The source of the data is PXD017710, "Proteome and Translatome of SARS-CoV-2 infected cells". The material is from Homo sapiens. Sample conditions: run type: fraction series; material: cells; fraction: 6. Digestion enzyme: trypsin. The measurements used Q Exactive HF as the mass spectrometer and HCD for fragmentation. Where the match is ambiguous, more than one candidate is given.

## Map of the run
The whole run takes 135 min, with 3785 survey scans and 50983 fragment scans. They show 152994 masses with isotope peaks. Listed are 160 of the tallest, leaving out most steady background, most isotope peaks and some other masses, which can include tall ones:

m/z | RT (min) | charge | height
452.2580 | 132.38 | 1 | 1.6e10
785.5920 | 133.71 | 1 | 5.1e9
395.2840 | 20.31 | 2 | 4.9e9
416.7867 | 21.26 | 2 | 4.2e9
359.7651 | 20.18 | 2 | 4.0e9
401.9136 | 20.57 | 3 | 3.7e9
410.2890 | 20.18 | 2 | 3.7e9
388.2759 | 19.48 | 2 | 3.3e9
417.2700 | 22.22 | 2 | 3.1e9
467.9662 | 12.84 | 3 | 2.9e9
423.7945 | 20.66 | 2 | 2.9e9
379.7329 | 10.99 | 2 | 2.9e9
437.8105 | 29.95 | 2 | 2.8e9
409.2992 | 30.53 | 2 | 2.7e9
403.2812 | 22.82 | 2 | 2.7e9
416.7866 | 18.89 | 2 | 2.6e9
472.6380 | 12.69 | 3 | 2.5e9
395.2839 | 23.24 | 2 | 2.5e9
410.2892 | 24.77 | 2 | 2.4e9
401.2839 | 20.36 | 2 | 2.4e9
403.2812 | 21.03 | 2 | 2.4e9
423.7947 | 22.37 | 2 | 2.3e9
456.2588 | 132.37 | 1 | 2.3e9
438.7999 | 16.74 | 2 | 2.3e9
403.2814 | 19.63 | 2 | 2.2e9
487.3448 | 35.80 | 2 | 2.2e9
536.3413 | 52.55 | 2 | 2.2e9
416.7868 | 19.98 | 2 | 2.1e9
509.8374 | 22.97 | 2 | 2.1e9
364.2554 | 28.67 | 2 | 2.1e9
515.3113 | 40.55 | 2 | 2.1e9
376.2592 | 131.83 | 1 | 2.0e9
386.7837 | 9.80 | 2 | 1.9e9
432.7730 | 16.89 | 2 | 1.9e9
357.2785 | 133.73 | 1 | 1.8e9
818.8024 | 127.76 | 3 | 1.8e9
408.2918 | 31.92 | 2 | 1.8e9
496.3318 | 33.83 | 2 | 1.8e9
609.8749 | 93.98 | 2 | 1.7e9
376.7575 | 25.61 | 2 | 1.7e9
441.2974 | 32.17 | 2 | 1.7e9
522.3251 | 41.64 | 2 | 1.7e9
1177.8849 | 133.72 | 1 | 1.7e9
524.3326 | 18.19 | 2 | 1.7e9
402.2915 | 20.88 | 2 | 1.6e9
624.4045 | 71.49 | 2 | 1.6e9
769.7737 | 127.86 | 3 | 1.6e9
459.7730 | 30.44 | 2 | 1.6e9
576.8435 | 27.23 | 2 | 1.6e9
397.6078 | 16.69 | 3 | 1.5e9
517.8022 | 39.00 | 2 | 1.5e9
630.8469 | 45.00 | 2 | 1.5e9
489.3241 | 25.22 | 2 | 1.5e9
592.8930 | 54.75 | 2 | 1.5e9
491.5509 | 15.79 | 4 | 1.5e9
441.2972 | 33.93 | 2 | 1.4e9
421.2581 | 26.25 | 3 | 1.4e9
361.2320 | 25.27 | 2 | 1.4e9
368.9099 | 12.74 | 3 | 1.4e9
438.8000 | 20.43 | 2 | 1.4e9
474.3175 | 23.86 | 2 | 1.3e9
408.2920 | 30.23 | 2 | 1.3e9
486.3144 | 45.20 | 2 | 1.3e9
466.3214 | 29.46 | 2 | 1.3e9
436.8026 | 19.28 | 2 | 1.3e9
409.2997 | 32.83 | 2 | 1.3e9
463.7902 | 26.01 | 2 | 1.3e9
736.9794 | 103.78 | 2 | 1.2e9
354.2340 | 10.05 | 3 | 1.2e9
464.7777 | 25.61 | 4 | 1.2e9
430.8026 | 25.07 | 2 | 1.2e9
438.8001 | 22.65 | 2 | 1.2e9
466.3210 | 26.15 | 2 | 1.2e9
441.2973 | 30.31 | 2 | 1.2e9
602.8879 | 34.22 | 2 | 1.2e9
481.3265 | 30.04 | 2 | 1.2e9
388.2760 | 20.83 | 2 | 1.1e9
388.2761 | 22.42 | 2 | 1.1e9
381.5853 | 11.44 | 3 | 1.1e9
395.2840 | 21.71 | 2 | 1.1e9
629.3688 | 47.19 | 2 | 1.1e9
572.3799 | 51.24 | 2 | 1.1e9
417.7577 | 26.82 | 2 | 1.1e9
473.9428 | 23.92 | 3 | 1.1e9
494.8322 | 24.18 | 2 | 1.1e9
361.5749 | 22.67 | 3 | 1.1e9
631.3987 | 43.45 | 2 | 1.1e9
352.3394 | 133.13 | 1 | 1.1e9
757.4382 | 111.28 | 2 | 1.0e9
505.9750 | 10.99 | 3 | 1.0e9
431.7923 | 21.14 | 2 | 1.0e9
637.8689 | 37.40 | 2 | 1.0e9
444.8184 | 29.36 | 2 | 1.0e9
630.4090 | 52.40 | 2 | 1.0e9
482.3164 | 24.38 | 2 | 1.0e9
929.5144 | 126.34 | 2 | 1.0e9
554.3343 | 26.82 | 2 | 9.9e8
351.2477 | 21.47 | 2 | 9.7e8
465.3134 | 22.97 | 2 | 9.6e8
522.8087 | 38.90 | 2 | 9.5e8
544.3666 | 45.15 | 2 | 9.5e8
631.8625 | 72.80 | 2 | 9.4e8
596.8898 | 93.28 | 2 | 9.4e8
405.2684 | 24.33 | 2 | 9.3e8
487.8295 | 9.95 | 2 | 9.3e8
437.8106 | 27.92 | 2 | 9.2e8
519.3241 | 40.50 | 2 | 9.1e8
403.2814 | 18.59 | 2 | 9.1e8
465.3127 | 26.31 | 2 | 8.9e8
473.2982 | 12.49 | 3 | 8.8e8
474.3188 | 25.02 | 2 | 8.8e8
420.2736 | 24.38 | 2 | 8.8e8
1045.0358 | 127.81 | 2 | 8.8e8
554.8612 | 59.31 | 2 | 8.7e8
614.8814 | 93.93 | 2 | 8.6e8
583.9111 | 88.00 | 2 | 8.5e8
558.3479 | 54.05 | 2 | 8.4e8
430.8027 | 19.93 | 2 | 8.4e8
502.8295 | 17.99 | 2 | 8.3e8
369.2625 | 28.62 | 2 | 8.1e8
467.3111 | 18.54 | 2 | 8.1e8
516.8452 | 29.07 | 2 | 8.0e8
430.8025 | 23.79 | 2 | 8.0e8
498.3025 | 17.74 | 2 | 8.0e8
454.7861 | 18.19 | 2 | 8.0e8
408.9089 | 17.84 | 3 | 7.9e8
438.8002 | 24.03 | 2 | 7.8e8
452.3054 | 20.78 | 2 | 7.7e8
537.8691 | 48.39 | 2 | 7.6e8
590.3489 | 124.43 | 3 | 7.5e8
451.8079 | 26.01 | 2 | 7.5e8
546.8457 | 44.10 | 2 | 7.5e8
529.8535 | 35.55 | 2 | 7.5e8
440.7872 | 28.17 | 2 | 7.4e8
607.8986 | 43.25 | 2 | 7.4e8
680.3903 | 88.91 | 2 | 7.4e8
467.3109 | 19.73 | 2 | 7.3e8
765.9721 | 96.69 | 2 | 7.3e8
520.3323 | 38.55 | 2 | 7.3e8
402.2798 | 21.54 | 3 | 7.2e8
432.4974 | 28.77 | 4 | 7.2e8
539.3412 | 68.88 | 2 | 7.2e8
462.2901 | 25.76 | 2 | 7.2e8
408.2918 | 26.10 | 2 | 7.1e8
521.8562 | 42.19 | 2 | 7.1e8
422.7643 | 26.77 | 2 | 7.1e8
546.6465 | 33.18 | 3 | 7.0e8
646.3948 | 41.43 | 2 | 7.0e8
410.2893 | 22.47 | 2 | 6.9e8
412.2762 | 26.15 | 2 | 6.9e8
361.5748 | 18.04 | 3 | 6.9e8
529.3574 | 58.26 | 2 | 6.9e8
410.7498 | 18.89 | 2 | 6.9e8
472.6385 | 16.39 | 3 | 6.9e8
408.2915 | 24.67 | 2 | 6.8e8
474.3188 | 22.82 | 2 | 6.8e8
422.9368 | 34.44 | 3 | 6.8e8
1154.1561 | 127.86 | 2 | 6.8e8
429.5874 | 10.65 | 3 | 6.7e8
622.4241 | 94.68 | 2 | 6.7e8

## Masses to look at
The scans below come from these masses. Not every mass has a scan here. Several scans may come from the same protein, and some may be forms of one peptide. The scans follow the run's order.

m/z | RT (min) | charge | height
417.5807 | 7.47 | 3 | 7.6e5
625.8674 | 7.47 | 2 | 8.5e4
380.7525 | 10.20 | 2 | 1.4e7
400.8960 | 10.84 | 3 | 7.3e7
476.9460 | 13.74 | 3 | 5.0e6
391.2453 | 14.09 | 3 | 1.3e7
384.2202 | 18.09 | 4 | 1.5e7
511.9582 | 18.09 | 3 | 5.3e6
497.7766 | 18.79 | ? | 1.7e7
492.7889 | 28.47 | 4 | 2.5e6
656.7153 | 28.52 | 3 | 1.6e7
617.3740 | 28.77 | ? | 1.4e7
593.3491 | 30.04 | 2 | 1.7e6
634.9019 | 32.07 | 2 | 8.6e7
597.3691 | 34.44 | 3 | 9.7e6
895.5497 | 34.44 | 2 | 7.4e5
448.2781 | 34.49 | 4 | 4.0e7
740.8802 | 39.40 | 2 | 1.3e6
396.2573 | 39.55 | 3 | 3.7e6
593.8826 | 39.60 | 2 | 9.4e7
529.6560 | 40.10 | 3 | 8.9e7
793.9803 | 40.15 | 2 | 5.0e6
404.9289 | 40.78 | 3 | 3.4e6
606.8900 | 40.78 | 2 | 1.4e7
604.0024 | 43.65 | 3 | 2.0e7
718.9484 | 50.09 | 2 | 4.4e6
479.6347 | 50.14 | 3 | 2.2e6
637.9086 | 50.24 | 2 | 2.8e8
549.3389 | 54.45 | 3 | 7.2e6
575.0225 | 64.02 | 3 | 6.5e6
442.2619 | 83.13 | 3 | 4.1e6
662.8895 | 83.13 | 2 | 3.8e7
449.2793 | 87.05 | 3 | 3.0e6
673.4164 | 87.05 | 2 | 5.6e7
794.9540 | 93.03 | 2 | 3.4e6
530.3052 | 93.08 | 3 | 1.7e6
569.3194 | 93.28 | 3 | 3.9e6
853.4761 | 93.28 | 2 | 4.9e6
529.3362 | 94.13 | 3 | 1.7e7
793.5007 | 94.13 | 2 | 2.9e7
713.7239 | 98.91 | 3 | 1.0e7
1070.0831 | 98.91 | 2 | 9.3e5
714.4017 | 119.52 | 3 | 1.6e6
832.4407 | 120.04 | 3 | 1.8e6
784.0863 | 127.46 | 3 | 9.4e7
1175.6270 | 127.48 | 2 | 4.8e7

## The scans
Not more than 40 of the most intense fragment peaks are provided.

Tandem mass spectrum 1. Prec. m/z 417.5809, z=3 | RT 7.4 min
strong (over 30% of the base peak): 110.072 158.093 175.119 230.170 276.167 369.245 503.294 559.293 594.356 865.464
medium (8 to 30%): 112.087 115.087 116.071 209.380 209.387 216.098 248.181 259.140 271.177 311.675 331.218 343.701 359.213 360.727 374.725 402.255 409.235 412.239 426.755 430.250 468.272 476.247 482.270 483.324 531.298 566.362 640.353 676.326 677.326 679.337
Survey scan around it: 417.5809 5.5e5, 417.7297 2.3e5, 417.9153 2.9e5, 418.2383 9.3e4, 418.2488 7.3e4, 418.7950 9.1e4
Peptide: [TMT6plex]-RPQHSQLR [confident, 99%]
Protein: Brefeldin A-inhibited guanine nucleotide-exchange protein 2 (ARFGEF2, Q9Y6D5)
Identified fragments: Imm-H 110.072, y1 175.119, y4 503.294, y1-NH3 158.093, tag ion 230.170, y7 865.464, b3-NH3 594.356, b6 2+ 482.270, Imm-R-NH3 112.087, y5 640.353, b5-H2O 2+ 409.235, b4 2+ 374.725, b2 483.324, internal SQ 216.098, y5-H2O 2+ 311.675, y2-NH3 271.177

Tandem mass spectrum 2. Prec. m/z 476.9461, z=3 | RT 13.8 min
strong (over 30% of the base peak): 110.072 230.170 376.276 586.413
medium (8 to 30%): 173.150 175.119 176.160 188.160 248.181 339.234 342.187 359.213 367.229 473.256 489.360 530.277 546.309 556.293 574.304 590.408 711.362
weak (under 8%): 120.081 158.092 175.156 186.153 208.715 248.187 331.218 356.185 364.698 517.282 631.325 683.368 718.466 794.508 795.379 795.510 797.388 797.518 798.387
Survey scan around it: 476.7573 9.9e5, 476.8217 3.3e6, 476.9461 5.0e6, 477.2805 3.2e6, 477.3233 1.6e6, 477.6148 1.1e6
Peptide: [TMT6plex]-ENTHQTLK[TMT6plex] [confident, 99%]
Protein: MICOS complex subunit MIC19 (CHCHD3, Q9NX63)
Identified fragments: tag ion 230.170, Imm-H 110.072, y1 376.276, b3 574.304, y2 489.360, b2 473.256, a3 546.309, y3 590.408, b1 359.213, b4 711.362, b3-H2O 556.293, a4 683.368, a1 331.218, y4 718.466, b4 2+ 356.185

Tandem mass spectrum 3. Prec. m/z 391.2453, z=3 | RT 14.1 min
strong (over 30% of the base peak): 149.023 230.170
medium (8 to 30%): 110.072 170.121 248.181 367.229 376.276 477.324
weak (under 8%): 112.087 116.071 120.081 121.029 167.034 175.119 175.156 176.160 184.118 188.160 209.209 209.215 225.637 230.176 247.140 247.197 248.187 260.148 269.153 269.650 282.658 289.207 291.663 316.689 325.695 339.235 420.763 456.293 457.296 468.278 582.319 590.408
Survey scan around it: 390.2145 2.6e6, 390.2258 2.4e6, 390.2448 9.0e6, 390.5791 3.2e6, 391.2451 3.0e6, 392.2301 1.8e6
Peptide: [TMT6plex]-HSAGLTK[TMT6plex] [probable, 95%]
Protein: Polyamine-transporting ATPase 13A3 (ATP13A3, Q9H7F0)
Identified fragments: tag ion 230.170, Imm-H 110.072, y1 376.276, y2 477.324, b1 367.229, b1 2+ 184.118, b4 582.319, b4-H2O 2+ 282.658, a1 339.235, b4 2+ 291.663, y3 590.408

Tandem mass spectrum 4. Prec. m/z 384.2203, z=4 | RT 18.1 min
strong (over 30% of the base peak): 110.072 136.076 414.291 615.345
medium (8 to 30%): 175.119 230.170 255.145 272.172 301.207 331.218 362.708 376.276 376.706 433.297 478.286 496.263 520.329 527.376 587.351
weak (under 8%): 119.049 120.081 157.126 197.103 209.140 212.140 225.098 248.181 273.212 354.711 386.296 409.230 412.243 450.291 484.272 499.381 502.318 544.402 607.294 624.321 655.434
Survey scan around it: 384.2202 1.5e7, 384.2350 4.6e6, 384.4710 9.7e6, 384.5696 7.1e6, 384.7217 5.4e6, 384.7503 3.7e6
Peptide: [TMT6plex]-TFHHVYSGK[TMT6plex] [confident, 99%]
Protein: Nucleolar RNA helicase 2 (DDX21, Q9NR30)
Identified fragments: Imm-H 110.072, b3 615.345, Imm-Y 136.076, tag ion 230.170, y2 433.297, y1 376.276, b2 478.286, a3 587.351, b4 2+ 376.706, y3 520.329, b1 331.218, Imm-F 120.081, a2 450.291, y3-H2O 502.318
Likely co-fragmented peptide: [TMT6plex]-ALLQSHPR [z=3] - y1 175.119, y2 272.172, y3 409.230, b2 414.291, y4 496.263, b3 527.376, y5 624.321, b4 655.434

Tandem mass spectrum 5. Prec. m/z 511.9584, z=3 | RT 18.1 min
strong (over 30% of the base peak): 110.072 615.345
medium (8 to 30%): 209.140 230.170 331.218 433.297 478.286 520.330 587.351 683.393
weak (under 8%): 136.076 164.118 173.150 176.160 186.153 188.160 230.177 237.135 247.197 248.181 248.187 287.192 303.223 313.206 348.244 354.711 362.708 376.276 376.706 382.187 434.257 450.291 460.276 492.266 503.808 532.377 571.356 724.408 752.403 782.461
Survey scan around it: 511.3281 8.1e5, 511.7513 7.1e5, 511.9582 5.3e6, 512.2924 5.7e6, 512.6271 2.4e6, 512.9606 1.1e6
The same neutral mass as scan 4, in a different charge state and at about the same time. The peaks in common include scan 4's b1, b2, b3, b4 2+, y1, y2 and y3.
Peptide: [TMT6plex]-TFHHVYSGK[TMT6plex] [confident, 99%]
Protein: Nucleolar RNA helicase 2 (DDX21, Q9NR30)
Identified fragments: Imm-H 110.072, b3 615.345, b2 478.286, a3 587.351, y4 683.393, tag ion 230.170, y3 520.330, b1 331.218, y2 433.297, internal HV-CO 209.140, a2 450.291, y5 782.461, y1 376.276, Imm-Y 136.076, b4 2+ 376.706, b2-H2O 460.276, internal HV 237.135, a1 303.223, a4 724.408, b4 752.403

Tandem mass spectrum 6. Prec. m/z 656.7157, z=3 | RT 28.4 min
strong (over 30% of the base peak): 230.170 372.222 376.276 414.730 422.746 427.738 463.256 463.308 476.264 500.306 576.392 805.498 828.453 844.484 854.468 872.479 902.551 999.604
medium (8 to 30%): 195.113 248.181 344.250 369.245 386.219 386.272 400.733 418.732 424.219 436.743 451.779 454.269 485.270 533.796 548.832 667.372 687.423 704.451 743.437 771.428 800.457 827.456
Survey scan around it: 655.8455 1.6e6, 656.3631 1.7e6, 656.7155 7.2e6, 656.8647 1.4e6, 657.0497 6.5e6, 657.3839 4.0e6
Peptide: [TMT6plex]-RPSNSTPPPTQLSK[TMT6plex] [confident, 99%]
Protein: Serine/threonine-protein phosphatase 2A 56 kDa regulatory subunit delta isoform (PPP2R5D, Q14738)
Identified fragments: y2 463.308, y6 902.551, a6 844.484, y7 2+ 500.306, tag ion 230.170, y3 576.392, b7-H2O 2+ 476.264, y1 376.276, y7 999.604, b6-H2O 2+ 427.738, y5 805.498, b6-H2O 854.468, b6 872.479, y4 704.451, b8 2+ 533.796, b7 2+ 485.270, b1 386.272, b6 2+ 436.743, y4-NH3 687.423, internal PP 195.113, b5 2+ 386.219, a5 743.437, b5 771.428, b4-NH3 667.372, y6 2+ 451.779, internal PPTQ 424.219, y8 2+ 548.832

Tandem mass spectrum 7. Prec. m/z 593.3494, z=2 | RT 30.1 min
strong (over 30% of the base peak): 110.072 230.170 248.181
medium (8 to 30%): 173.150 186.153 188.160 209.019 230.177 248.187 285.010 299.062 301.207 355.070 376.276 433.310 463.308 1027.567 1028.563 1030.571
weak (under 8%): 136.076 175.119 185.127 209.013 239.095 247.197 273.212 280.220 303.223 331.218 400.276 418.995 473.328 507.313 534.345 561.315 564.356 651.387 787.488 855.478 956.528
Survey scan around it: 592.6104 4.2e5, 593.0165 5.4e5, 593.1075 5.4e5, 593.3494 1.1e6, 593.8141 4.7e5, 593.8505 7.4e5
Peptide: [TMT6plex]-TGFSTSK[TMT6plex] [probable, 90%]
Protein: Polyamine-transporting ATPase 13A3 (ATP13A3, Q9H7F0)
Identified fragments: tag ion 230.170, y1 376.276, y2 463.308, b1 331.218, y4 651.387, a3 507.313, y6 855.478, y3 564.356, a1 303.223

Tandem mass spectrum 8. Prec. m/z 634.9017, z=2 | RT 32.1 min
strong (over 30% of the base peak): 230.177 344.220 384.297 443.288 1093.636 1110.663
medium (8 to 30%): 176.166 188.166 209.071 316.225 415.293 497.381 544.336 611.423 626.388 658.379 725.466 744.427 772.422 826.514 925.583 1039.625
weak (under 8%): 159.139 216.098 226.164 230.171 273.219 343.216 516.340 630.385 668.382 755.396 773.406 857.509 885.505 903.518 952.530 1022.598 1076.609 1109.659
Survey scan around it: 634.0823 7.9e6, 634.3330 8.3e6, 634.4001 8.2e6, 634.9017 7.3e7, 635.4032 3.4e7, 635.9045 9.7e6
Peptide: no confident match

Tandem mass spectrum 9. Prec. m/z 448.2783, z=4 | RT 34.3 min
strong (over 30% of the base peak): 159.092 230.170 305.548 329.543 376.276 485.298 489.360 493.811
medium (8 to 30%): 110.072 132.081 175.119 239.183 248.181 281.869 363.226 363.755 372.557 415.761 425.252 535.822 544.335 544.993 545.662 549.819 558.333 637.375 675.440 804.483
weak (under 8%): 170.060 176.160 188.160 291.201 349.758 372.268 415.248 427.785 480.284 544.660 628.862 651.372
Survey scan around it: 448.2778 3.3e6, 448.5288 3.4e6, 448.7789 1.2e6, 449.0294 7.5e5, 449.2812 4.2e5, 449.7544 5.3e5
Peptide: [TMT6plex]-RK[TMT6plex]QDEWIK[TMT6plex] [confident, 99%]
Protein: Ubiquitin carboxyl-terminal hydrolase 14 (USP14, P54578)
Identified fragments: y1 376.276, b4 3+ 329.543, tag ion 230.170, Imm-W 159.092, b4-NH3 2+ 485.298, y2 489.360, b4 2+ 493.811, b5-NH3 2+ 549.819, b5 2+ 558.333, b5 3+ 372.557, b2-NH3 2+ 363.755, y3 675.440, y4 804.483, b6 2+ 651.372, b3-NH3 2+ 427.785, b2 2+ 372.268, b3 3+ 291.201

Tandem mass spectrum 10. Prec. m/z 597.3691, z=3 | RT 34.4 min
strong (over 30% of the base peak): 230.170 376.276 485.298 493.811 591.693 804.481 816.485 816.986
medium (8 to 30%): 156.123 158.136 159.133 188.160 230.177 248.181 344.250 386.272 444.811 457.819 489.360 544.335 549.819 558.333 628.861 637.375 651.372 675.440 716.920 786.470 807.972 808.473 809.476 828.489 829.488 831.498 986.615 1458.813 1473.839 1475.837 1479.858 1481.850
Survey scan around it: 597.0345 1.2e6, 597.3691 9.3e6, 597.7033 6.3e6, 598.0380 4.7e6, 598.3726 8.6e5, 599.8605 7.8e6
Same neutral mass as scan 9, at another charge and at about the same time. Shared peaks include scan 9's b4 2+, b5 2+, b6 2+, y1, y2, y3 and y4.
Peptide: [TMT6plex]-RK[TMT6plex]QDEWIK[TMT6plex] [confident, 99%]
Protein: Ubiquitin carboxyl-terminal hydrolase 14 (USP14, P54578)
Identified fragments: tag ion 230.170, b4 2+ 493.811, y1 376.276, precursor-NH3 3+ 591.693, b4-NH3 2+ 485.298, y4 804.481, b5 2+ 558.333, y2 489.360, y3 675.440, b5-NH3 2+ 549.819, y4-H2O 786.470, b4 986.615, b6 2+ 651.372, b1 386.272

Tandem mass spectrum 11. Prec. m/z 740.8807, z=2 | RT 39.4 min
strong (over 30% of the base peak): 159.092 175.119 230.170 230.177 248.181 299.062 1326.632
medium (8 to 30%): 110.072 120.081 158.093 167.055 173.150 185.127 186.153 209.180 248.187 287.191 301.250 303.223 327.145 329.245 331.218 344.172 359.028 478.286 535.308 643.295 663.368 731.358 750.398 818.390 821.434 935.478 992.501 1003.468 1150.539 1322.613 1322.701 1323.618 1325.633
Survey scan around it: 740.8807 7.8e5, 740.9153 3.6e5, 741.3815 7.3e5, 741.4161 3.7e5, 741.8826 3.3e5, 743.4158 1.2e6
Peptide: [TMT6plex]-TFGQSANGQWR [confident, 99%]
Protein: Sentrin-specific protease 1 (SENP1, Q9P0U3)
Identified fragments: tag ion 230.170, y1 175.119, Imm-W 159.092, b1 331.218, b5 750.398, b4 663.368, y10 1150.539, y9 1003.468, a1 303.223, y1-NH3 158.093, y7 818.390, y2-NH3 344.172, b3 535.308, b2 478.286, b6 821.434, b7 935.478, b8 992.501, y5-NH3 643.295, y6 731.358, Imm-F 120.081

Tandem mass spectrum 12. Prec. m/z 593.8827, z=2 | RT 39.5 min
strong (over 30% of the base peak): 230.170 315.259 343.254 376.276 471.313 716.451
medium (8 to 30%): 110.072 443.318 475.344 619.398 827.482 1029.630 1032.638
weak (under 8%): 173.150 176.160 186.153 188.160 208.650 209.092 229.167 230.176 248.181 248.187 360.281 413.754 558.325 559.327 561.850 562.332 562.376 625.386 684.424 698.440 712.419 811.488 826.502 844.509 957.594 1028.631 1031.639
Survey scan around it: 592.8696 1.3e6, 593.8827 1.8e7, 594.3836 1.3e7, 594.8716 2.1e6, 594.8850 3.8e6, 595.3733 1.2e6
Peptide: [TMT6plex]-LQPGSVK[TMT6plex] [confident, 99%]
Protein: Calponin-3 (CNN3, Q15417) (or a close relative)
Identified fragments: tag ion 230.170, y5 716.451, b1 343.254, b2 471.313, y1 376.276, a1 315.259, a2 443.318, y4 619.398, y6-NH3 827.482, y2 475.344, b5 712.419, y3 562.376, y6 844.509, b6 811.488, y6-H2O 826.502, y6-H2O 2+ 413.754, a5 684.424, b4 625.386, y5-H2O 698.440

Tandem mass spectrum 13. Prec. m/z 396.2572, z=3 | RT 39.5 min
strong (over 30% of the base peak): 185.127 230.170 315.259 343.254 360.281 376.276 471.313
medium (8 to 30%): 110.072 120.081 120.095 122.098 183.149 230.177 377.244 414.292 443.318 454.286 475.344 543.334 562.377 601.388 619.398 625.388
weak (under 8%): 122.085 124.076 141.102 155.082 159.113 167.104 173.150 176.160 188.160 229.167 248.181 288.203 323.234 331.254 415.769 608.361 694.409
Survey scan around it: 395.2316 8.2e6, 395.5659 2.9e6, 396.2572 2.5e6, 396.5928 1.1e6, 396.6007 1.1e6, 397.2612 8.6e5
The same neutral mass as scan 12, at another charge and at about the same time. The peaks in common include scan 12's b1, b2, b4, y1, y2, y3 and y4.
Peptide: [TMT6plex]-LQPGSVK[TMT6plex] [confident, 99%]
Protein: Calponin-3 (CNN3, Q15417) (or a close relative)
Identified fragments: y1 376.276, tag ion 230.170, b2 471.313, b1 343.254, a1 315.259, y2 475.344, a2 443.318, y3 562.377, y4 619.398, y4-H2O 601.388, b4 625.388, b2-NH3 454.286, internal PG 155.082, b4-NH3 608.361, b5-H2O 694.409

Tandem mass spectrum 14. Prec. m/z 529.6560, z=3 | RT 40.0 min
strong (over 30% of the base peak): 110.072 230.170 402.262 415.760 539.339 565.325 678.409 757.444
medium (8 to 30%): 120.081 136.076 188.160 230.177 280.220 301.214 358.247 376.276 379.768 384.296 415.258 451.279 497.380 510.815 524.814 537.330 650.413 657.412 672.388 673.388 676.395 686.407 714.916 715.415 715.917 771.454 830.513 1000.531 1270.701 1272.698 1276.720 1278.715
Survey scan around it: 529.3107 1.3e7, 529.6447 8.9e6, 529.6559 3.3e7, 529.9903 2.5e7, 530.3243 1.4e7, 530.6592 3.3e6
Peptide: [TMT6plex]-K[TMT6plex]QDAFYK[TMT6plex] [confident, 99%]
Protein: MICOS complex subunit MIC19 (CHCHD3, Q9NX63)
Identified fragments: b3 2+ 415.760, tag ion 230.170, y4 757.444, y2 539.339, y1 376.276, b3 830.513, Imm-Y 136.076, y3 686.407, b4 2+ 451.279, Imm-F 120.081, b5 2+ 524.814, b2 2+ 358.247, y6 1000.531

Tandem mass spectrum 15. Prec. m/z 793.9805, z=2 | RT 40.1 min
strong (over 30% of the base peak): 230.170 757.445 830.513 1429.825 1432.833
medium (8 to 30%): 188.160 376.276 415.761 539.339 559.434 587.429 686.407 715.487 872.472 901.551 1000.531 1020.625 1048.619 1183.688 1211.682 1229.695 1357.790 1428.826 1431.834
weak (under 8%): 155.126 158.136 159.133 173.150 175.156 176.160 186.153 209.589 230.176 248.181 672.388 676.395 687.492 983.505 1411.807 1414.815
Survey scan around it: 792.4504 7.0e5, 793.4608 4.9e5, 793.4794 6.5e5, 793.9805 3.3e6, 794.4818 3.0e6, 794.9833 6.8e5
Same neutral mass as scan 14, in a different charge state and at about the same time. The peaks in common include that scan's b3, y1, y2, y3, y4 and y6.
Peptide: [TMT6plex]-K[TMT6plex]QDAFYK[TMT6plex] [confident, 99%]
Protein: MICOS complex subunit MIC19 (CHCHD3, Q9NX63)
Identified fragments: tag ion 230.170, b3 830.513, y4 757.445, y1 376.276, b1 587.429, y2 539.339, b5 1048.619, b4 901.551, a5 1020.625, y3 686.407, a1 559.434, b2 715.487, y6 1000.531, y5 872.472, a6 1183.688, b6 1211.682, y6-NH3 983.505, a2 687.492

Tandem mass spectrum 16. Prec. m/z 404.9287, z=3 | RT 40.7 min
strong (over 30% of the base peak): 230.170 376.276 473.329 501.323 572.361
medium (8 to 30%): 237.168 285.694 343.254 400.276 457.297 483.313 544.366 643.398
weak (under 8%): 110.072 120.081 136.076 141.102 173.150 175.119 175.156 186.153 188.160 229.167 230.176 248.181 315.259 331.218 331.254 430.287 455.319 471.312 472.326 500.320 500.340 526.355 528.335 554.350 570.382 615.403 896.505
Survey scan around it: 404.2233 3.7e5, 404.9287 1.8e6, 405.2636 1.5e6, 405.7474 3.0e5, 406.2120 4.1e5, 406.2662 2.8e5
Peptide: [TMT6plex]-LGTAAPPK[TMT6plex] [confident, 99%]
Protein: Brefeldin A-inhibited guanine nucleotide-exchange protein 2 (ARFGEF2, Q9Y6D5)
Identified fragments: y2 473.329, b3 501.323, b4 572.361, tag ion 230.170, y1 376.276, a4 544.366, y2 2+ 237.168, b3-H2O 483.313, b2 400.276, b1 343.254, b5 643.398, y3 2+ 285.694, b4-H2O 554.350, a1 315.259, a5 615.403, y3 570.382, y2-H2O 455.319

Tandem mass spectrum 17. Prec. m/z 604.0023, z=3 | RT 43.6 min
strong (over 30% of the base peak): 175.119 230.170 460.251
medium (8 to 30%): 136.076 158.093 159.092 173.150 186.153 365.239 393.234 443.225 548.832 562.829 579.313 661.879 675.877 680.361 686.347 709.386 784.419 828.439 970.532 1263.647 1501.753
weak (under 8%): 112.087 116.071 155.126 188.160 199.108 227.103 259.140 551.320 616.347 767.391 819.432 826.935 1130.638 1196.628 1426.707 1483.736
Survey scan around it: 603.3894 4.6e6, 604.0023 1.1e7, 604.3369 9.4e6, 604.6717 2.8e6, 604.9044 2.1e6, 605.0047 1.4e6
Peptide: [TMT6plex]-YWTSK[TMT6plex]PEPSTR [confident, 99%]
Protein: Tripartite motif-containing protein 16 (TRIM16, O95361) (or a close relative)
Identified fragments: tag ion 230.170, y4 460.251, y1 175.119, y6 686.347, b1 393.234, b5 2+ 562.829, b7 2+ 675.877, a1 365.239, Imm-W 159.092, y4-NH3 443.225, b2 579.313, Imm-Y 136.076, y1-NH3 158.093, y10 2+ 709.386, b3 680.361, y2-NH3 259.140, internal PE 227.103, b4 767.391, a2 551.320, y8 1130.638, internal PE-CO 199.108, Imm-R-NH3 112.087, y9 2+ 616.347

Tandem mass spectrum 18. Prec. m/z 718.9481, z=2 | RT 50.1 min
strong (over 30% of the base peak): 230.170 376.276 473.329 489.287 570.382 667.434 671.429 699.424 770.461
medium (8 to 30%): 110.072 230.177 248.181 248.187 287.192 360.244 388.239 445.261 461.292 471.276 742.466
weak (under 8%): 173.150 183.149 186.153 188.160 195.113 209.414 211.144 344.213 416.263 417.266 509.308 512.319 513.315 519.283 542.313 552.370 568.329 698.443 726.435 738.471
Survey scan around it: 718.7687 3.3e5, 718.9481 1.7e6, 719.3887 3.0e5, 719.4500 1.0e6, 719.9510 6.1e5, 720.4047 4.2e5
Peptide: [TMT6plex]-GTTPLAPPPK[TMT6plex] [confident, 99%]
Protein: RalBP1-associated Eps domain-containing protein 1 (REPS1, Q96D71)
Identified fragments: y4 667.434, y3 570.382, tag ion 230.170, b5 699.424, y2 473.329, y1 376.276, b6 770.461, b3 489.287, a5 671.429, b2 388.239, a3 461.292, a6 742.466, b1 287.192, a2 360.244, b3-H2O 471.276, internal PP 195.113, y5 738.471, b4-H2O 568.329, internal PL 211.144, y3-H2O 552.370, internal PL-CO 183.149

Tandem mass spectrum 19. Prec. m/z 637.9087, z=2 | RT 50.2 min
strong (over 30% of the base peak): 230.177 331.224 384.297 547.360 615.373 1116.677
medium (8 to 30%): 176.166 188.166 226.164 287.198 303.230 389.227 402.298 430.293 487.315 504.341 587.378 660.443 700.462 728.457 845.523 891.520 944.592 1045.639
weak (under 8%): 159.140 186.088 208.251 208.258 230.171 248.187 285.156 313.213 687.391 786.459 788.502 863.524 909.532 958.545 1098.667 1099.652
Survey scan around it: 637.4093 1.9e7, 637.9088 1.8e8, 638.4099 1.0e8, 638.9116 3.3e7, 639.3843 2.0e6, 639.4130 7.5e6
Peptide: none found

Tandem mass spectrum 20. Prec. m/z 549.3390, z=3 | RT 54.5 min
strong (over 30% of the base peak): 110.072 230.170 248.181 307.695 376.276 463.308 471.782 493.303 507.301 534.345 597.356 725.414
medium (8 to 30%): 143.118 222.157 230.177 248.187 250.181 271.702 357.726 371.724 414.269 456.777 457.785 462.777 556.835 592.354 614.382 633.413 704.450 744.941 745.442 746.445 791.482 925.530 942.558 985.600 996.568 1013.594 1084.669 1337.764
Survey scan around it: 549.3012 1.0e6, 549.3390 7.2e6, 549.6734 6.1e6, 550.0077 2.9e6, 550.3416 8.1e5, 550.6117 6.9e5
Peptide: [TMT6plex]-IRDQLSAVASK[TMT6plex] [confident, 99%]
Protein: COMM domain-containing protein 9 (COMMD9, Q9P000)
Identified fragments: y3 534.345, tag ion 230.170, y2 463.308, b3 2+ 307.695, y1 376.276, b6 2+ 471.782, b3-NH3 597.356, b4-NH3 725.414, b7 2+ 507.301, a7 985.600, y4 633.413, b3 614.382, b7 1013.594, b6-H2O 2+ 462.777, y5 704.450, y6 791.482, b4 2+ 371.724, b8 2+ 556.835, b6-NH3 925.530, b6 942.558, b7-NH3 996.568, b2 2+ 250.181, b9 2+ 592.354

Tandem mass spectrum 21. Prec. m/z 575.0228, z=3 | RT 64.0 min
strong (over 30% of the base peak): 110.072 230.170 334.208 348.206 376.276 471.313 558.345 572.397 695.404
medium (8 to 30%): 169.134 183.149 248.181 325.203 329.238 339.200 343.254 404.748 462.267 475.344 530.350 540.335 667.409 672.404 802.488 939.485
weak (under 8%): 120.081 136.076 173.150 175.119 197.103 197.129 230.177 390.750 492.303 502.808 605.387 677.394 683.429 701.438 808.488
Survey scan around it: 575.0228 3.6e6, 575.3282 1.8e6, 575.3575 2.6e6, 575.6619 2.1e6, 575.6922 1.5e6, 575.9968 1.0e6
Peptide: [TMT6plex]-LQSHLLTEPVK[TMT6plex] [confident, 99%]
Protein: Tripartite motif-containing protein 16 (TRIM16, O95361)
Identified fragments: Imm-H 110.072, y3 572.397, y1 376.276, b3 558.345, b4 2+ 348.206, tag ion 230.170, b4 695.404, b2 471.313, b3-H2O 540.335, a4 667.409, y2 475.344, b4-H2O 2+ 339.200, b1 343.254, b5 2+ 404.748, a3 530.350, y5 802.488, internal PV-CO 169.134, y4-H2O 683.429, y4 701.438, b7-H2O 2+ 502.808, b4-H2O 677.394, b5 808.488, internal PV 197.129

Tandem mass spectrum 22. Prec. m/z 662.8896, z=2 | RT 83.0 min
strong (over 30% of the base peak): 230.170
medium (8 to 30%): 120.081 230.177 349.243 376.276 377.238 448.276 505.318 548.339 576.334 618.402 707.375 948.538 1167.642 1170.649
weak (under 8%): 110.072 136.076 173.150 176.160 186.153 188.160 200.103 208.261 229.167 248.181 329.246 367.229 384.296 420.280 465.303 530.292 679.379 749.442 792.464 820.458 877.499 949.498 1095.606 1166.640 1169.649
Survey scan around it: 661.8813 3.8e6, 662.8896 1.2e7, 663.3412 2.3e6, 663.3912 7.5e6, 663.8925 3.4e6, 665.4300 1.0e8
Peptide: [TMT6plex]-FAQMLEK[TMT6plex] [confident, 99%]
Protein: Isocitrate dehydrogenase [NADP], mitochondrial (IDH2, P48735)
Identified fragments: tag ion 230.170, b3 576.334, y1 376.276, b1 377.238, b2 448.276, b4 707.375, a1 349.243, y2 505.318, y3 618.402, a3 548.339, y6 948.538, Imm-F 120.081, y4 749.442, b5 820.458, b6 949.498, a4 679.379, a2 420.280, internal AQ 200.103, y5 877.499, a5 792.464

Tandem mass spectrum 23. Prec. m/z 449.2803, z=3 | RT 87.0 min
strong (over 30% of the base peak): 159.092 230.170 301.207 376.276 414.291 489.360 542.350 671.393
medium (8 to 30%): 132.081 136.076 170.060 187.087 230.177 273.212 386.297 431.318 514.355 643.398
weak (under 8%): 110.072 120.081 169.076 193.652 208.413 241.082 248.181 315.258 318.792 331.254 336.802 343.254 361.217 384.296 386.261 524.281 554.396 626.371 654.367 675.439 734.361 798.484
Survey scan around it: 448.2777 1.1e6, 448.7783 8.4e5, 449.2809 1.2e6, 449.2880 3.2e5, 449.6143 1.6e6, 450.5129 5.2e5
Peptide: [TMT6plex]-AIQEWLK[TMT6plex] [confident, 99%]
Protein: Triokinase/FMN cyclase (TKFC, Q3LXA3)
Identified fragments: Imm-W 159.092, y1 376.276, y2 489.360, b1 301.207, b2 414.291, tag ion 230.170, b3 542.350, b4 671.393, a4 643.398, a1 273.212, a2 386.297, a3 514.355, y3 675.439, b4-NH3 654.367

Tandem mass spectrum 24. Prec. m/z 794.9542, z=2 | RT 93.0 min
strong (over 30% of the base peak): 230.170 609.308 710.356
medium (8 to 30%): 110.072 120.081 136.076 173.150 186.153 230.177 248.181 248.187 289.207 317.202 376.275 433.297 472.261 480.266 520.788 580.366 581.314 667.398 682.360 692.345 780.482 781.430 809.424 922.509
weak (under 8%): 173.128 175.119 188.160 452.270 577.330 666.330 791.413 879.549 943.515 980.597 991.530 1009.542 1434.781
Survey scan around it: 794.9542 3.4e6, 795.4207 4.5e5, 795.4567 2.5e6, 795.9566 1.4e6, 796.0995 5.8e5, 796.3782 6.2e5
Peptide: [TMT6plex]-SYETVLSFGK[TMT6plex] [confident, 99%]
Protein: Receptor expression-enhancing protein 4 (REEP4, Q9H6H4)
Identified fragments: tag ion 230.170, b4 710.356, b3 609.308, y4 667.398, b5 809.424, y1 376.275, b1 317.202, y2 433.297, y5 780.482, y3 580.366, b6 922.509, a3 581.314, a1 289.207, Imm-Y 136.076, a5 781.430, b2 480.266, Imm-F 120.081, b4-H2O 692.345, a4 682.360, b7 1009.542, y7 980.597, a2 452.270, b5-H2O 791.413, y6 879.549, b7-H2O 991.530

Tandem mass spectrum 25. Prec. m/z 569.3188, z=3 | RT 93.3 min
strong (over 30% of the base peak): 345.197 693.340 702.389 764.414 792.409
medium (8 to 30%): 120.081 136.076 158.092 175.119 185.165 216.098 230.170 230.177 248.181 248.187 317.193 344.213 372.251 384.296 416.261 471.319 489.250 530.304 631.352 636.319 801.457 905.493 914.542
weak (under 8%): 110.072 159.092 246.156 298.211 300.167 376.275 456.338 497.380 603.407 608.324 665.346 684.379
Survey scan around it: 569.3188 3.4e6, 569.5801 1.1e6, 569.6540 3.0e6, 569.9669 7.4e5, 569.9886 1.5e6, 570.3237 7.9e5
Peptide: [TMT6plex]-N[Deamidated]GSFGVLVATNVAAR [probable, 95%]
Protein: Nucleolar RNA helicase 2 (DDX21, Q9NR30)
Identified fragments: b5 693.340, b6 792.409, y7 702.389, a6 764.414, b1 345.197, Imm-F 120.081, tag ion 230.170, y6 631.352, y1 175.119, y8 801.457, b7 905.493, b4 636.319, b3 489.250, y5 530.304, y3 317.193, internal TN 216.098, y4 416.261, y9 914.542, y1-NH3 158.092, a4 608.324, a5 665.346, y7-H2O 684.379, y2 246.156, y3-NH3 300.167

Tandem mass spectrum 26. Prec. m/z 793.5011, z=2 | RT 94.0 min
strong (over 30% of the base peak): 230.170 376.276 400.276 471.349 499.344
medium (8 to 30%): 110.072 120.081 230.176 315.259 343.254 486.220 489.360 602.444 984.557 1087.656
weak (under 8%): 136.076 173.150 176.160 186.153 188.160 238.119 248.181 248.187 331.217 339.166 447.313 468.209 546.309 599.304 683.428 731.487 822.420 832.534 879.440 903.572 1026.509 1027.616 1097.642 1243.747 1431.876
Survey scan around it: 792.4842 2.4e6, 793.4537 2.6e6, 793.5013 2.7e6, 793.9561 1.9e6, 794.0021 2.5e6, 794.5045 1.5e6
Peptide: [TMT6plex]-IGVPSATEIIK[TMT6plex] [confident, 99%]
Protein: Nucleolar RNA helicase 2 (DDX21, Q9NR30)
Identified fragments: tag ion 230.170, b2 400.276, b3 499.344, a3 471.349, y1 376.276, y8 1087.656, b1 343.254, a1 315.259, y2 489.360, b8 984.557, y3 602.444, internal PSATE 486.220, internal PSATEI 599.304, y5 832.534, y4 731.487, y10 1243.747, b9 1097.642, y6 903.572, b5 683.428
Likely co-fragmented peptide: [TMT6plex]-TTNFEGFLAK[TMT6plex] [z=2] - y2 447.313, b3 546.309, b5 822.420, b6 879.440, b7 1026.509

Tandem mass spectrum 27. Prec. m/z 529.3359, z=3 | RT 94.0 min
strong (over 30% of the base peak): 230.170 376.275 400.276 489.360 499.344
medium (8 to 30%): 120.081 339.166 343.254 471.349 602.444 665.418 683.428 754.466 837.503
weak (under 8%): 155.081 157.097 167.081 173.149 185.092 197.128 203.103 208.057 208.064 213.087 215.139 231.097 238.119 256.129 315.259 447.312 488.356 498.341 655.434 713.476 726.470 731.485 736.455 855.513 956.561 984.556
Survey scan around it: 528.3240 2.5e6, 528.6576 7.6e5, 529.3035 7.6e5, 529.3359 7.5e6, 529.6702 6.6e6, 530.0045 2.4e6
The same neutral mass as scan 26, at another charge and at about the same time. Recurring here: scan 26's b2, b3, b5, b8, y1, y2, y3 and y4.
Peptide: [TMT6plex]-IGVPSATEIIK[TMT6plex] [confident, 99%]
Protein: Nucleolar RNA helicase 2 (DDX21, Q9NR30)
Identified fragments: b3 499.344, y1 376.275, y2 489.360, b2 400.276, tag ion 230.170, a3 471.349, b5 683.428, y3 602.444, b5-H2O 665.418, b6 754.466, b1 343.254, b7-H2O 837.503, a1 315.259, b8 984.556, a6 726.470, internal TE 231.097, internal PS 185.092, internal PS-H2O 167.081, internal TE-CO 203.103, b7 855.513, a5 655.434, y4 731.485, internal PSA-H2O 238.119, a8 956.561, internal GV 157.097, internal TE-H2O 213.087, internal PSA 256.129, internal VP 197.128, b6-H2O 736.455, y4-H2O 713.476

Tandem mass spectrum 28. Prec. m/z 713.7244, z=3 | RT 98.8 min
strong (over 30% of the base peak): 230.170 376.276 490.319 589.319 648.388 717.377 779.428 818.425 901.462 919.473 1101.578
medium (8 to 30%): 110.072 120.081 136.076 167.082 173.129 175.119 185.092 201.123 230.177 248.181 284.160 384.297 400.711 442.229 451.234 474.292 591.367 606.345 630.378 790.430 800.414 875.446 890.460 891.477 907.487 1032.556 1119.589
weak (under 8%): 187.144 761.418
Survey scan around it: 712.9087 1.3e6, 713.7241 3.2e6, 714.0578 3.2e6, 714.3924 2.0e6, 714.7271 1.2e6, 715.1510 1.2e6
Peptide: [TMT6plex]-PFDQTTISLQMGTNK[TMT6plex] [confident, 99%]
Protein: Calponin-3 (CNN3, Q15417)
Identified fragments: tag ion 230.170, b3 589.319, y4 648.388, b4 717.377, b6 919.473, b6-H2O 901.462, y5 779.428, y1 376.276, b5 818.425, b8-H2O 1101.578, y2 490.319, internal IS-CO 173.129, b2 474.292, y3 591.367, Imm-F 120.081, b5-H2O 800.414, internal IS 201.123, b8 1119.589, y4-H2O 630.378, b7 1032.556, y6-NH3 890.460, a6 891.477, y6 907.487, a5 790.430, y5-H2O 761.418

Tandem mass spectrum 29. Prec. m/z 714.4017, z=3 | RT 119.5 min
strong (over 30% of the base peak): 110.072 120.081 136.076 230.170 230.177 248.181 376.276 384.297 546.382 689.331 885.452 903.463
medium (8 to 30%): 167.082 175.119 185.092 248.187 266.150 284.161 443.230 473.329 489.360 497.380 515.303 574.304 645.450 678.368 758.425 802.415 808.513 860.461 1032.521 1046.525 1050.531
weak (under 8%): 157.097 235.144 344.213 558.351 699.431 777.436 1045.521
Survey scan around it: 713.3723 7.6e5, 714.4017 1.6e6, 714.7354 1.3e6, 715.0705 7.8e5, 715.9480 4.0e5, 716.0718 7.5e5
Peptide: [TMT6plex]-NTEDITFPSVYVGLK[TMT6plex] [confident, 99%]
Protein: Tripartite motif-containing protein 16 (TRIM16, O95361)
Identified fragments: Imm-F 120.081, tag ion 230.170, b4 689.331, y1 376.276, y3 546.382, b6-H2O 885.452, Imm-Y 136.076, b6 903.463, y4 645.450, internal PS-H2O 167.082, b5 802.415, y2 489.360, b7 1050.531, internal PS 185.092, y5 808.513, internal PSV-H2O 266.150, internal PSV 284.161, b7-H2O 1032.521, b3 574.304, internal VG 157.097, b1 344.213

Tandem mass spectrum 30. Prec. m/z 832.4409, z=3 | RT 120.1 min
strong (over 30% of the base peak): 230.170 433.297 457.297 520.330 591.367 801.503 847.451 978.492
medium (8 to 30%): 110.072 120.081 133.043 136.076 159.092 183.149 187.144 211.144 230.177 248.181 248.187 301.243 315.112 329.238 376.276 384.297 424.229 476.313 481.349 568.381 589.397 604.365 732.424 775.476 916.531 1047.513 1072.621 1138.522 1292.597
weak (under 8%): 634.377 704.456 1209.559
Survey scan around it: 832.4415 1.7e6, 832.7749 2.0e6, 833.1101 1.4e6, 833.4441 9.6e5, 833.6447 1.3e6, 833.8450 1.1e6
Peptide: [TMT6plex]-VQFQDMC[Carbamidomethyl]ATIGVDPLASGK[TMT6plex] [confident, 99%]
Protein: Vacuolar-sorting protein SNF8 (SNF8, Q96H20)
Identified fragments: b5 847.451, tag ion 230.170, y6 801.503, y3 520.330, y4 591.367, b6 978.492, b2 457.297, y2 433.297, y1 376.276, internal PL-CO 183.149, b4 732.424, Imm-C(cam) 133.043, b1 329.238, Imm-F 120.081, b3 604.365, b9-H2O 1292.597, internal PL 211.144, y7 916.531, b7 1138.522, y9 1072.621, a1 301.243, b8 1209.559, y5 704.456

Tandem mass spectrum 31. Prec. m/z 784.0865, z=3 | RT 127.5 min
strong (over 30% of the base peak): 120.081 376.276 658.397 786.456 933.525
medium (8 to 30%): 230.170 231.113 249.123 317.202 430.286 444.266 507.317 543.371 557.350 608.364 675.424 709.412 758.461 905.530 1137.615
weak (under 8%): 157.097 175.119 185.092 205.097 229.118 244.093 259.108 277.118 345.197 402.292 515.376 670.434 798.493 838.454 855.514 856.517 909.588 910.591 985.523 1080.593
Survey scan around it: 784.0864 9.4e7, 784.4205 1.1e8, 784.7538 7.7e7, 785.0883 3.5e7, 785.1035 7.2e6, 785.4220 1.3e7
Peptide: [TMT6plex]-SLIDQFFGVEFETTMK[TMT6plex] [confident, 99%]
Protein: Ubiquitin carboxyl-terminal hydrolase 14 (USP14, P54578)
Identified fragments: Imm-F 120.081, b5 786.456, b4 658.397, y1 376.276, b6 933.525, y2 507.317, tag ion 230.170, b2 430.286, b3 543.371, y4 709.412, y3 608.364, b8 1137.615, a6 905.530, internal EF-CO 249.123, b1 317.202, a5 758.461, y5 838.454, b7 1080.593, y6 985.523, internal GV 157.097, internal EF 277.118, internal DQ 244.093, a2 402.292, internal ID 229.118, a3 515.376, internal FG 205.097, internal EF-H2O 259.108

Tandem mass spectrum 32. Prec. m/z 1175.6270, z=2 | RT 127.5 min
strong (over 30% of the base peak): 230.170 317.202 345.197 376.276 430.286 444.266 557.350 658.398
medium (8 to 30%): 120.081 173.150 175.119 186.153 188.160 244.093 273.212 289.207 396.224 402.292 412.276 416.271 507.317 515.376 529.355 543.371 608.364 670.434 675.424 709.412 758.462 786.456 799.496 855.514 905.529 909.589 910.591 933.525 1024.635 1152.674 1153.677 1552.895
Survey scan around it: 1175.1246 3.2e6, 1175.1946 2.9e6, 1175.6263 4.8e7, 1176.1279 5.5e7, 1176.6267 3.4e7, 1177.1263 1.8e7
Same neutral mass as scan 31, at another charge and at about the same time. Recurring here: that scan's b3, b4, b5, b6, y1, y2, y3 and y4.
Peptide: [TMT6plex]-SLIDQFFGVEFETTMK[TMT6plex] [confident, 99%]
Protein: Ubiquitin carboxyl-terminal hydrolase 14 (USP14, P54578)
Identified fragments: tag ion 230.170, b4 658.398, b1 317.202, b2 430.286, y1 376.276, b5 786.456, a2 402.292, b3 543.371, a1 289.207, Imm-F 120.081, y4 709.412, b6 933.525, y2 507.317, y3 608.364, a3 515.376, a6 905.529, a5 758.462, internal DQ 244.093, b2-H2O 412.276

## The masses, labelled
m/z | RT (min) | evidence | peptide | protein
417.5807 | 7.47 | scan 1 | [TMT6plex]-RPQHSQLR | ARFGEF2
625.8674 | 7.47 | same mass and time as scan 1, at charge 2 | [TMT6plex]-RPQHSQLR | ARFGEF2
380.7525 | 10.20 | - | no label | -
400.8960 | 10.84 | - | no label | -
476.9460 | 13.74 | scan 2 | [TMT6plex]-ENTHQTLK[TMT6plex] | CHCHD3
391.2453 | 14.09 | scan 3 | [TMT6plex]-HSAGLTK[TMT6plex] | ATP13A3
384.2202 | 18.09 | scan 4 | [TMT6plex]-TFHHVYSGK[TMT6plex] | DDX21
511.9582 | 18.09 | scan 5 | [TMT6plex]-TFHHVYSGK[TMT6plex] | DDX21
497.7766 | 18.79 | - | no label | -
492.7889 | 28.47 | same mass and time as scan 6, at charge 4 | [TMT6plex]-RPSNSTPPPTQLSK[TMT6plex] | PPP2R5D
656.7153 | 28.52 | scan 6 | [TMT6plex]-RPSNSTPPPTQLSK[TMT6plex] | PPP2R5D
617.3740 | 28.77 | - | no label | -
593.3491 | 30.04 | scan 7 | [TMT6plex]-TGFSTSK[TMT6plex] | ATP13A3
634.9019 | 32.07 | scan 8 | no label | -
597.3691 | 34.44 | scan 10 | [TMT6plex]-RK[TMT6plex]QDEWIK[TMT6plex] | USP14
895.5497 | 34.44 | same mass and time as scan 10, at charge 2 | [TMT6plex]-RK[TMT6plex]QDEWIK[TMT6plex] | USP14
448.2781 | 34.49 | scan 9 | [TMT6plex]-RK[TMT6plex]QDEWIK[TMT6plex] | USP14
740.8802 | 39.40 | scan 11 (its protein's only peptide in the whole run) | [TMT6plex]-TFGQSANGQWR | SENP1 (rests on one peptide)
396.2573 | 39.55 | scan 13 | [TMT6plex]-LQPGSVK[TMT6plex] | CNN3 (or a close relative)
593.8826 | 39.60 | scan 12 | [TMT6plex]-LQPGSVK[TMT6plex] | CNN3 (or a close relative)
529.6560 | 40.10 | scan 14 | [TMT6plex]-K[TMT6plex]QDAFYK[TMT6plex] | CHCHD3
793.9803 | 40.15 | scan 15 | [TMT6plex]-K[TMT6plex]QDAFYK[TMT6plex] | CHCHD3
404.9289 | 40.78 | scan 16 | [TMT6plex]-LGTAAPPK[TMT6plex] | ARFGEF2
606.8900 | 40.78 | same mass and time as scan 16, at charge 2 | [TMT6plex]-LGTAAPPK[TMT6plex] | ARFGEF2
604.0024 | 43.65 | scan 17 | [TMT6plex]-YWTSK[TMT6plex]PEPSTR | TRIM16 (or a close relative)
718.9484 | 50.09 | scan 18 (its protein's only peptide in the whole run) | [TMT6plex]-GTTPLAPPPK[TMT6plex] | REPS1 (rests on one peptide)
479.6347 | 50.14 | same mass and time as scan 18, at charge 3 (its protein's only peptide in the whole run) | [TMT6plex]-GTTPLAPPPK[TMT6plex] | REPS1 (rests on one peptide)
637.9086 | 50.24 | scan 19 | no label | -
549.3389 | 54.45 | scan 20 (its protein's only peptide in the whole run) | [TMT6plex]-IRDQLSAVASK[TMT6plex] | COMMD9 (rests on one peptide)
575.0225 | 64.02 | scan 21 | [TMT6plex]-LQSHLLTEPVK[TMT6plex] | TRIM16
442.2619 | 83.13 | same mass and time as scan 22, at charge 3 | [TMT6plex]-FAQMLEK[TMT6plex] | IDH2
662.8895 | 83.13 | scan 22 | [TMT6plex]-FAQMLEK[TMT6plex] | IDH2
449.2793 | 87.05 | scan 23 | [TMT6plex]-AIQEWLK[TMT6plex] | TKFC
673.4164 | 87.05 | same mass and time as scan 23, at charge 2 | [TMT6plex]-AIQEWLK[TMT6plex] | TKFC
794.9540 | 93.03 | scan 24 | [TMT6plex]-SYETVLSFGK[TMT6plex] | REEP4
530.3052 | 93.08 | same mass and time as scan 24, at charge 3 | [TMT6plex]-SYETVLSFGK[TMT6plex] | REEP4
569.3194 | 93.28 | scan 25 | [TMT6plex]-N[Deamidated]GSFGVLVATNVAAR | DDX21
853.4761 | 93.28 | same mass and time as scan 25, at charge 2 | [TMT6plex]-N[Deamidated]GSFGVLVATNVAAR | DDX21
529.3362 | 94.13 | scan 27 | [TMT6plex]-IGVPSATEIIK[TMT6plex] | DDX21
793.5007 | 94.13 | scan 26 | [TMT6plex]-IGVPSATEIIK[TMT6plex] | DDX21
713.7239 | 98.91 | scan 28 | [TMT6plex]-PFDQTTISLQMGTNK[TMT6plex] | CNN3
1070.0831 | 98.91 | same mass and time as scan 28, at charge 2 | [TMT6plex]-PFDQTTISLQMGTNK[TMT6plex] | CNN3
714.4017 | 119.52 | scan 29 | [TMT6plex]-NTEDITFPSVYVGLK[TMT6plex] | TRIM16
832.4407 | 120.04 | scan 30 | [TMT6plex]-VQFQDMC[Carbamidomethyl]ATIGVDPLASGK[TMT6plex] | SNF8
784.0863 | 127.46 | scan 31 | [TMT6plex]-SLIDQFFGVEFETTMK[TMT6plex] | USP14
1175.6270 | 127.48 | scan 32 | [TMT6plex]-SLIDQFFGVEFETTMK[TMT6plex] | USP14

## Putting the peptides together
- Scans 1 and 16: 2 peptides of Brefeldin A-inhibited guanine nucleotide-exchange protein 2 (ARFGEF2, Q9Y6D5). These scans cover residues 26-33 and 52-59 of its 1785 residues.
- Scans 2, 14 and 15: 2 peptides of MICOS complex subunit MIC19 (CHCHD3, Q9NX63). These scans cover residues 136-142 and 196-203 of its 227 residues.
- Scans 3 and 7: 2 peptides of Polyamine-transporting ATPase 13A3 (ATP13A3, Q9H7F0). These scans cover residues 175-181 and 383-389 of its 1226 residues.
- Scans 4, 5, 25, 26 and 27: 3 peptides of Nucleolar RNA helicase 2 (DDX21, Q9NR30). These scans cover residues 216-224, 485-499 and 563-573 of its 783 residues.
- Scans 9, 10, 31 and 32: 2 peptides of Ubiquitin carboxyl-terminal hydrolase 14 (USP14, P54578). These scans cover residues 241-256 and 442-449 of its 494 residues.
- Scans 12, 13 and 28: 2 peptides of Calponin-3 (CNN3, Q15417). These scans cover residues 65-71 and 198-212 of its 329 residues. 1 of the peptides could also come from a close relative.
- Scans 17, 21 and 29: 3 peptides of Tripartite motif-containing protein 16 (TRIM16, O95361). These scans cover residues 114-124, 290-304 and 355-365 of its 564 residues. 1 of the peptides could also come from a close relative.